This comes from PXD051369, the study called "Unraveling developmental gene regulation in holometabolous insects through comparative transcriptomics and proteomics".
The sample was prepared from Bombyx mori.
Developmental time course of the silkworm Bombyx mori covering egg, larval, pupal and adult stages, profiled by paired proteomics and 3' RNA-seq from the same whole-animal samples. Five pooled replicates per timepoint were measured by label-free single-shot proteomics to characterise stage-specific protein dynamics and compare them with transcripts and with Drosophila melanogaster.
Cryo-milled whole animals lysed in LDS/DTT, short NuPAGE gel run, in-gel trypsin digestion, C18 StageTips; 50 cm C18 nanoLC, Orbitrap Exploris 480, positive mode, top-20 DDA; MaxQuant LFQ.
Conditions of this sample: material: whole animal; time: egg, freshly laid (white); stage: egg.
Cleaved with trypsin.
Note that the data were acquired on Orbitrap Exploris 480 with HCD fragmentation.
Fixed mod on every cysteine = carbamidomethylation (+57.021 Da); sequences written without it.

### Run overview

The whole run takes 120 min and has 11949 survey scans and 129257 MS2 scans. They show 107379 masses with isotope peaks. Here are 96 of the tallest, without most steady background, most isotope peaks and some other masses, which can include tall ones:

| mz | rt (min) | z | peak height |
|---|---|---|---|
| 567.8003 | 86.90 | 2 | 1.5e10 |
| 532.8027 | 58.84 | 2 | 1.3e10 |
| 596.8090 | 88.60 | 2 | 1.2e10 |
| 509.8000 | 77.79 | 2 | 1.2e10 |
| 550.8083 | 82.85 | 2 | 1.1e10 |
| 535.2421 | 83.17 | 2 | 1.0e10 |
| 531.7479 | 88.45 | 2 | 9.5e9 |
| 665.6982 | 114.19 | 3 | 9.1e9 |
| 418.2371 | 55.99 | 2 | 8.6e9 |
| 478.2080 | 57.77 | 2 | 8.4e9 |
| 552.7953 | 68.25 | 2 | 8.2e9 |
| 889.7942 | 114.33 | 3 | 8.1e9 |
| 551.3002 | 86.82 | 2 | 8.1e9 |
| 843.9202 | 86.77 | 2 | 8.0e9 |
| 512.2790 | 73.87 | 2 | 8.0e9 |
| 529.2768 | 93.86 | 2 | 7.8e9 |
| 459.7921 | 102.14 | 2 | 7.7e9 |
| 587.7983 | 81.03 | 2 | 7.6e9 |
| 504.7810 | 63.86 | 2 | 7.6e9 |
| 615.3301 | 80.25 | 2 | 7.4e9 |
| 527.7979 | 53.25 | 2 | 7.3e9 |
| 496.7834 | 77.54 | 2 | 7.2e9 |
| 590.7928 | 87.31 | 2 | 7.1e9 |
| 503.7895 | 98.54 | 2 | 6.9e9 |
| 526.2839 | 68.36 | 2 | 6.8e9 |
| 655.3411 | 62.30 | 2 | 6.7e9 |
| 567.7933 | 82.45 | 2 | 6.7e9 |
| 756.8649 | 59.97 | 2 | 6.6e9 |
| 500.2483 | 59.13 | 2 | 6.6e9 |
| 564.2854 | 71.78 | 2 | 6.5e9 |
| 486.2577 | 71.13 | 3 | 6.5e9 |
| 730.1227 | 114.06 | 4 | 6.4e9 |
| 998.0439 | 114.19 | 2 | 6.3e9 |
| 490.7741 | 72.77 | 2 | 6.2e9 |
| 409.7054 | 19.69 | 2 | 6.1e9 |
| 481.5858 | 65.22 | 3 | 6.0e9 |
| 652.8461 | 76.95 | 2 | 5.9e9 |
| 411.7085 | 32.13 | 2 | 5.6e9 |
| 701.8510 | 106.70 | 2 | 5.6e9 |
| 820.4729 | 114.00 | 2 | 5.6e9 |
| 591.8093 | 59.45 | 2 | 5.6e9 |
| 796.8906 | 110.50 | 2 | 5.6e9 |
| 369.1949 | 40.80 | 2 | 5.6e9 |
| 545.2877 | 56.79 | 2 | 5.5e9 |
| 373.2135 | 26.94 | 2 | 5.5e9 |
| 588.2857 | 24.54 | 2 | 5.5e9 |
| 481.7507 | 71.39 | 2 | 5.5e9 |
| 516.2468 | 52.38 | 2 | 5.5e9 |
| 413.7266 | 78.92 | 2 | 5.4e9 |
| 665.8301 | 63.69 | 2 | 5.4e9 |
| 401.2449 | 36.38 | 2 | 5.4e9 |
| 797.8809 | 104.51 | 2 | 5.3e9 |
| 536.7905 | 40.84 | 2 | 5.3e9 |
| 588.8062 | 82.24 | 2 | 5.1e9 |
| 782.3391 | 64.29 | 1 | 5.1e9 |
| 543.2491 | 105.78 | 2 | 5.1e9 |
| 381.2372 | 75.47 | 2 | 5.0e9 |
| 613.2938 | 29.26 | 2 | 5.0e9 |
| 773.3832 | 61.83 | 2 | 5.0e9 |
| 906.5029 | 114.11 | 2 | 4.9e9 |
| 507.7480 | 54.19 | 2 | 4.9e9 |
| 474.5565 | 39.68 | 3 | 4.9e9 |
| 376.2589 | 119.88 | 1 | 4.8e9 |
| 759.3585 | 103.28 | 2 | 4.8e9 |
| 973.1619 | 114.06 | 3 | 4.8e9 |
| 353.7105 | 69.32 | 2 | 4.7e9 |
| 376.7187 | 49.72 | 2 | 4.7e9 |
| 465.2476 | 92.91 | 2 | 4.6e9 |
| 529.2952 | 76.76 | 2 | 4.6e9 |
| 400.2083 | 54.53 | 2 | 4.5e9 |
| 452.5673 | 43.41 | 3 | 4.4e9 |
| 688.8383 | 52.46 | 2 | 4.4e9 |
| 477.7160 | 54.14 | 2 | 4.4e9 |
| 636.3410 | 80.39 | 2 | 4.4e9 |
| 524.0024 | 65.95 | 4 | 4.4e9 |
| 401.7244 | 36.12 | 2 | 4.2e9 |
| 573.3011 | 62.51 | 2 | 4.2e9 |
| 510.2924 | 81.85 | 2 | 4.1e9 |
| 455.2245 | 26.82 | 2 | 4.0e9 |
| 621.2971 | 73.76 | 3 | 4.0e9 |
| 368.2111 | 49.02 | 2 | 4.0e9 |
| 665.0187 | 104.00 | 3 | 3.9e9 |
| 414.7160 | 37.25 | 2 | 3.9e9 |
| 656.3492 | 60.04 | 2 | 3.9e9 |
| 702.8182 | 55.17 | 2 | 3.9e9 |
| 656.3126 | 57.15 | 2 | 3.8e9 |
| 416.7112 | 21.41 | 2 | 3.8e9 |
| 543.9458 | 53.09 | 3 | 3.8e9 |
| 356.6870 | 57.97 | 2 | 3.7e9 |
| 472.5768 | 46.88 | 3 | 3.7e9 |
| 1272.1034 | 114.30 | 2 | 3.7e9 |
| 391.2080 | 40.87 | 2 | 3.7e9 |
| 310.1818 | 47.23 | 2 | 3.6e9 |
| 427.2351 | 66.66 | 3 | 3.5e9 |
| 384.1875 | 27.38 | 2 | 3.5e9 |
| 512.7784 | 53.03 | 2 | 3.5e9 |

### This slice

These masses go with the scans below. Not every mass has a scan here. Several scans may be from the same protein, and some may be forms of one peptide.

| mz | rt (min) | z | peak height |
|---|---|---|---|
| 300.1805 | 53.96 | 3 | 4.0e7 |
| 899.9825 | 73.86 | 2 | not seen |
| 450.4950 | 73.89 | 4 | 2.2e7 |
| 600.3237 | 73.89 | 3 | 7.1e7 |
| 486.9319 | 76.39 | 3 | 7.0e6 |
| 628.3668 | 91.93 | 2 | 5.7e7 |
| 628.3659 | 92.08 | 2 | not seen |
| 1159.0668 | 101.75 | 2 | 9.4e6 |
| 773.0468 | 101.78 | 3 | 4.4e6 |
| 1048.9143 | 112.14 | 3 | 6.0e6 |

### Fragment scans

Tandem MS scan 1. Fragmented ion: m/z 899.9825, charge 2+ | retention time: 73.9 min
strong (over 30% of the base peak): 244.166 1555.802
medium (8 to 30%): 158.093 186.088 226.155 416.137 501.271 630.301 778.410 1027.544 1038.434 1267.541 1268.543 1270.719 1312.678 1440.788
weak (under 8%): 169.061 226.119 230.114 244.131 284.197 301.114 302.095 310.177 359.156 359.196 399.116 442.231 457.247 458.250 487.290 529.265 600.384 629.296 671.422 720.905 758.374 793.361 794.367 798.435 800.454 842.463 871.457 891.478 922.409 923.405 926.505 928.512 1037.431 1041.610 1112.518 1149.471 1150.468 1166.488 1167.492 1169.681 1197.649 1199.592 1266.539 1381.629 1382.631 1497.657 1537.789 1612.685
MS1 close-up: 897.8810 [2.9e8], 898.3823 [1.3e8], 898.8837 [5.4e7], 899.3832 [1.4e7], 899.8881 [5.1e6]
Peak annotations: y2 at 244.166, b14 at 1555.802, y11 at 1270.719, y2-H2O at 226.155, b12 at 1312.678, b13 at 1440.788, b14^2+ at 778.410, b6 at 630.301, a5 at 501.271, b14-H2O at 1537.789, y9 at 1041.610, b2-H2O at 226.119, b3 at 359.156, b5 at 529.265, y8 at 928.512, b2 at 244.131, y4 at 487.290, b8 at 871.457, b11 at 1199.592, y3 at 359.196, int TQ at 230.114, int LQEA at 442.231, y15^2+ at 842.463, precursor-NH3^2+ at 891.478, y7 at 800.454, y13^2+ at 720.905, b7 at 758.374
Best match: DKDGITQLQEALKDPK
Certainty: near certain, 99%
Not ruled out: n/a

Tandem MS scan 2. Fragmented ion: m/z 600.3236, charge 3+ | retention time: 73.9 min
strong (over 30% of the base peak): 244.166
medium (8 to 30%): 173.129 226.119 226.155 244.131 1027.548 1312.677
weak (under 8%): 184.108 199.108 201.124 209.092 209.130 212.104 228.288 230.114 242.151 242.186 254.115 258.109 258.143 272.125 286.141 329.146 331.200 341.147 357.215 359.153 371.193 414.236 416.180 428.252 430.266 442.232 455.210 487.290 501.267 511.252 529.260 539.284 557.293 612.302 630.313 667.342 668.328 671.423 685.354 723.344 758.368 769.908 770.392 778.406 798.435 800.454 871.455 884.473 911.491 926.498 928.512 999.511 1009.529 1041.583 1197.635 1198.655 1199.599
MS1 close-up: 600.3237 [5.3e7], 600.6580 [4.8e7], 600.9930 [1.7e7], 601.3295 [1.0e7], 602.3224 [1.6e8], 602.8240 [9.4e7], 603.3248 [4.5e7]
The same neutral mass as scan 1, at another charge and at about the same time. Shared peaks include scan 1's b8, b11, b12, b14^2+, y2, y4, y7 and y8.
Peak annotations: y2 at 244.166, y2-H2O at 226.155, b2-H2O at 226.119, b2 at 244.131, b12 at 1312.677, b3 at 359.153, b7 at 758.368, b5 at 529.260, y7 at 800.454, b14^2+ at 778.406, int TQ at 230.114, int ALKD at 428.252, a5 at 501.267, y8 at 928.512, int LKD at 357.215, int QEA at 329.146, y8-NH3 at 911.491, b4 at 416.180, y4 at 487.290, b8 at 871.455, b3-H2O at 341.147, int QE at 258.109, b6-H2O at 612.302, b6 at 630.313, b11 at 1199.599, int LQEA at 442.232, b9 at 999.511, int QL at 242.151, int LK at 242.186, y14-NH3^2+ at 769.908, y9 at 1041.583, int DGI at 286.141, b5-H2O at 511.252, int TQ-H2O at 212.104, int KDGI at 414.236, int LQE at 371.193
Best match: DKDGITQLQEALKDPK
Certainty: near certain, 99%
Not ruled out: n/a

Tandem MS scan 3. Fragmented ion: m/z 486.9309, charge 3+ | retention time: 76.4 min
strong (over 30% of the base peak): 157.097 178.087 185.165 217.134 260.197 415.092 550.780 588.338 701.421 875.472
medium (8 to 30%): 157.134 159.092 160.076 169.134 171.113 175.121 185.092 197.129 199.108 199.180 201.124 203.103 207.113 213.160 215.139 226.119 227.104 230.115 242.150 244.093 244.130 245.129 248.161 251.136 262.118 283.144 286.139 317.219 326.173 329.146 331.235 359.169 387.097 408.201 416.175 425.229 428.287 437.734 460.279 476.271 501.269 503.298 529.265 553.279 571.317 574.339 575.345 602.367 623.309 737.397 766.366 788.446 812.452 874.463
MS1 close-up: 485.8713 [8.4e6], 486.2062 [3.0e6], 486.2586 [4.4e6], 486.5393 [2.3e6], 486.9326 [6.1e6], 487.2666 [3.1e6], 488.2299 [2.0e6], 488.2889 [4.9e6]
Against scan 2, this peptide measures about 340.18 Da lighter. Shared peaks include scan 2's b2, b4 and b5. Moved by the same mass: that scan's y7 to 460.279 (y4 here), y8 to 588.338 (y5 here), y9 to 701.421 (y6 here).
Peak annotations: y6 at 701.421, y5 at 588.338, y2 at 260.197, y3 at 331.235, b5 at 529.265, y5-NH3 at 571.317, y4 at 460.279, y7-NH3 at 812.452, a5 at 501.269, b4 at 416.175, b2-H2O at 226.119, b2-NH3 at 227.104, b2 at 244.130
Best match: DKDGITQLQEALK
Certainty: near certain, 99%
Not ruled out: n/a
Further peaks fit a co-eluting peptide: VIGSPEHYAWGIK/3 at m/z 486.26, with b2 at 213.160, y3 at 317.219, y4 at 503.298, y5 at 574.339, y6 at 737.397, y7 at 874.463

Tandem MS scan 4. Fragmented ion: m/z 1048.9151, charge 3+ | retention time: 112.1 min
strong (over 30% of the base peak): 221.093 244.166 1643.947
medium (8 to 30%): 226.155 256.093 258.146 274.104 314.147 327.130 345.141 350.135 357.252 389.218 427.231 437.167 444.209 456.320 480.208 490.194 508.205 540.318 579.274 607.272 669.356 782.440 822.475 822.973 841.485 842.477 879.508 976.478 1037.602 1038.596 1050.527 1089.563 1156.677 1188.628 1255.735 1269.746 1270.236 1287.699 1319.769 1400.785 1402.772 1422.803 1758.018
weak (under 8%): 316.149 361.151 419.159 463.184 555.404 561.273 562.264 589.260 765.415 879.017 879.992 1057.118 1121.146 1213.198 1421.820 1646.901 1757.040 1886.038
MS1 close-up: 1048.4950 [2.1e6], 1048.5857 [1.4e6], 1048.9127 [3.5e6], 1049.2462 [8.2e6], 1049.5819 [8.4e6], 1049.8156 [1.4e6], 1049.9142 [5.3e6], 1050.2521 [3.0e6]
Peak annotations: y2 at 244.166, y15 at 1643.947, b2 at 221.093, b3 at 350.135, y3 at 357.252, y15^2+ iso1 at 822.973, b5 at 508.205, y15^2+ at 822.475, b6 at 607.272, y2-H2O at 226.155, int LNAQ at 427.231, int GES at 274.104, int SAV at 258.146, y4 at 456.320, y12 at 1255.735, y23^2+ at 1269.746, int PYK at 389.218, int NAQ at 314.147, b5-H2O at 490.194, int GESA at 345.141, b4 at 437.167, a5 at 480.208, int GES-H2O at 256.093, y16 at 1757.040, y22^2+ at 1213.198, b4-H2O at 419.159, y16^2+ at 879.017, b6-H2O at 589.260, int PYKGD at 561.273
Best match: YGESAVLNAQLIEIPYKGDQSSLIVVLPK
Certainty: very likely, 90%
Not ruled out: n/a

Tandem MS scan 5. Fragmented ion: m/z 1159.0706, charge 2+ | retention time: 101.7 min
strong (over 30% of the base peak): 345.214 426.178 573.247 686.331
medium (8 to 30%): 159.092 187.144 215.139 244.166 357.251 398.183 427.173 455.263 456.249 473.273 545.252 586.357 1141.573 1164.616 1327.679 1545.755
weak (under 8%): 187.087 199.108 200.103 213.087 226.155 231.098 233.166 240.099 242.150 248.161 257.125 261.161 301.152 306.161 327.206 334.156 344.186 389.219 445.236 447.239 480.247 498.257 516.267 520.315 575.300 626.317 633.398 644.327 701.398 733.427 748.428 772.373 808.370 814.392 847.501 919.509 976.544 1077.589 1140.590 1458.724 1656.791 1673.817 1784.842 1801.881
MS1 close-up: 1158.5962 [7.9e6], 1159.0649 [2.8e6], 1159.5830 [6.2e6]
Peak annotations: y2 at 244.166, a2 at 187.144, b2 at 215.139, y13 at 1545.755, y10 at 1164.616, y11 at 1327.679, y3 at 357.251, y14 at 1673.817, b3 at 344.186, b5-H2O at 498.257, y4 at 520.315, y12 at 1458.724, y5 at 633.398, y6 at 748.428, b5 at 516.267, y9 at 1077.589, b4 at 445.236, int TAQ at 301.152, y14-NH3 at 1656.791, y15 at 1801.881, y2-H2O at 226.155, b6-H2O at 626.317, y7 at 847.501, b6 at 644.327, y15-NH3 at 1784.842, y8 at 976.544
Best match: TLETAQQSMYSTEVDLYLPK
Certainty: near certain, 99%
Not ruled out: n/a

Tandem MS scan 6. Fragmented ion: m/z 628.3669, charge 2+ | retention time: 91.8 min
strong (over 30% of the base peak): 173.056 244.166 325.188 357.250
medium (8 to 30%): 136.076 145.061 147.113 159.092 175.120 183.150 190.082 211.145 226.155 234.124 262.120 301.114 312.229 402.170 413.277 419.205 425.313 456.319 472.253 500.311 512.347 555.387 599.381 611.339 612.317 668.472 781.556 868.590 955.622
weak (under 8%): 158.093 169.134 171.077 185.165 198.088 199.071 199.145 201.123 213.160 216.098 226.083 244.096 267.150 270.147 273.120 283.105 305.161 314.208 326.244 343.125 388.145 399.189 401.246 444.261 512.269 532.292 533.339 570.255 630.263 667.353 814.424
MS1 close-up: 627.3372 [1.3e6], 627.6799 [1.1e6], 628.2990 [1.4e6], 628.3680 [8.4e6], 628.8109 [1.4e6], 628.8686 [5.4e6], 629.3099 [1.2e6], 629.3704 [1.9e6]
Against scan 4, the neutral mass is about 1889.00 Da lighter. The peaks in common include scan 4's y2, y3 and y4.
Peak annotations: y2 at 244.166, y3 at 357.250, b2 at 173.056, y5 at 555.387, y6 at 668.472, y1 at 147.113, y9 at 955.622, y8 at 868.590, int LP at 211.145, int LP-CO at 183.150, y4 at 456.319, a2 at 145.061, int IVV at 312.229, y7 at 781.556, b3 at 301.114, y2-H2O at 226.155, int SLIV at 413.277, int LIVV at 425.313, int QS at 216.098, int IV at 213.160, int LIV at 326.244, y10-H2O^2+ at 533.339, int QS-H2O at 198.088, b4 at 388.145, b3-H2O at 283.105, int SLI at 314.208, int IV-CO at 185.165, b6-H2O at 570.255, int SL at 201.123, a3 at 273.120, int VV at 199.145
Best match: GDQSSLIVVLPK
Certainty: near certain, 99%
Not ruled out: n/a

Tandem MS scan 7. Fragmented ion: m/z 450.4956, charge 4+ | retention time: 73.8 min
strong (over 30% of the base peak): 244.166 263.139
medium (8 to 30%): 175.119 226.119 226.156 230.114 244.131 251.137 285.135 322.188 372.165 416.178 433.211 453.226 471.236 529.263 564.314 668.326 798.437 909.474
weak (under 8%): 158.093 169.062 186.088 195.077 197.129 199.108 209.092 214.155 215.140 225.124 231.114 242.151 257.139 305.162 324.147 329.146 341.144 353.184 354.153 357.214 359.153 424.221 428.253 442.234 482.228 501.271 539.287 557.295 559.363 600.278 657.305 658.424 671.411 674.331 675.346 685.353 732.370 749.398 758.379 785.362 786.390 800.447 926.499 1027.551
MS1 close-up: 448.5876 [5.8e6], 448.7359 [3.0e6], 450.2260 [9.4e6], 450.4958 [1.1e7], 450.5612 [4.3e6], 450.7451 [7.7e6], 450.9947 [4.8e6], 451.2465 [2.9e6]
The same neutral mass as scan 1, in a different charge state and at about the same time. Shared peaks include scan 1's b2, b3, b5, b7, y2 and y7.
Peak annotations: y2 at 244.166, y2-H2O at 226.156, b5 at 529.263, b4 at 416.178, b2 at 244.131, b2-H2O at 226.119, a5 at 501.271, int QEA at 329.146, int ALKD at 428.253, b3 at 359.153, y7 at 800.447, int LQEA at 442.234, int LKD at 357.214, y6 at 671.411, b3-H2O at 341.144, b7 at 758.379
Best match: DKDGITQLQEALKDPK
Certainty: near certain, 99%
Not ruled out: n/a
Further peaks fit a co-eluting peptide: HFSVEGQLEFR/3 at m/z 450.23, with y1 at 175.119, b2 at 285.135, y2 at 322.188, b3 at 372.165, b4 at 471.236, y4 at 564.314, b5 at 600.278, y6 at 749.398, b7 at 785.362

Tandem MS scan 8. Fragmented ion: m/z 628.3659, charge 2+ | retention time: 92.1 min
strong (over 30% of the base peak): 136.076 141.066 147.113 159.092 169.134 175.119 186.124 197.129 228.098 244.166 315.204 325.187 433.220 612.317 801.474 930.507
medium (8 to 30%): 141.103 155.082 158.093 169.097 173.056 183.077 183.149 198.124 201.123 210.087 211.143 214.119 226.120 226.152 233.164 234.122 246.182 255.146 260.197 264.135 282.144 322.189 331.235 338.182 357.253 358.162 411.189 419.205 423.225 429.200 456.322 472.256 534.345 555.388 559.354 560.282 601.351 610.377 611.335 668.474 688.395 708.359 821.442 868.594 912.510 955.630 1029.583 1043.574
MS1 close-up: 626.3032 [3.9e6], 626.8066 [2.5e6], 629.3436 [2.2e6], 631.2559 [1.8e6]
Same precursor as scan 6 and at about the same time. The peaks in common include scan 6's y1, y2, y3, y4, y5, y6, y8 and y9.
Peak annotations: y2 at 244.166, y1 at 147.113, b2 at 173.056, y3 at 357.253, y5 at 555.388, y6 at 668.474, y9 at 955.630, y8 at 868.594, y4 at 456.322
Best match: GDQSSLIVVLPK
Certainty: near certain, 99%
Not ruled out: n/a

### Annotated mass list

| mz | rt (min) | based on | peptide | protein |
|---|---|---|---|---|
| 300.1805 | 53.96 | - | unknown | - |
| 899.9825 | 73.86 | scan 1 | DKDGITQLQEALKDPK | Antichymotrypsin-2 (P80034) |
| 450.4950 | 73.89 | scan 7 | DKDGITQLQEALKDPK | Antichymotrypsin-2 (P80034) |
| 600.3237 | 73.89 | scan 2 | DKDGITQLQEALKDPK | Antichymotrypsin-2 (P80034) |
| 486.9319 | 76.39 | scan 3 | DKDGITQLQEALK | Antichymotrypsin-2 (P80034) |
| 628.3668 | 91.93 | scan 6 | GDQSSLIVVLPK | Antichymotrypsin-2 (P80034) |
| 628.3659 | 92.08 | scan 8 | GDQSSLIVVLPK | Antichymotrypsin-2 (P80034) |
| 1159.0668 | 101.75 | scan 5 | TLETAQQSMYSTEVDLYLPK | Antichymotrypsin-2 (P80034) |
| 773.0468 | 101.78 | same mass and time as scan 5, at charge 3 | TLETAQQSMYSTEVDLYLPK | Antichymotrypsin-2 (P80034) |
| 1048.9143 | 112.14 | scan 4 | YGESAVLNAQLIEIPYKGDQSSLIVVLPK | Antichymotrypsin-2 (P80034) |

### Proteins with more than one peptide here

- Scans 1, 2, 3, 4, 5, 6, 7 and 8: 5 peptides of Antichymotrypsin-2 (P80034). These scans cover residues 209-273 of its 375 residues.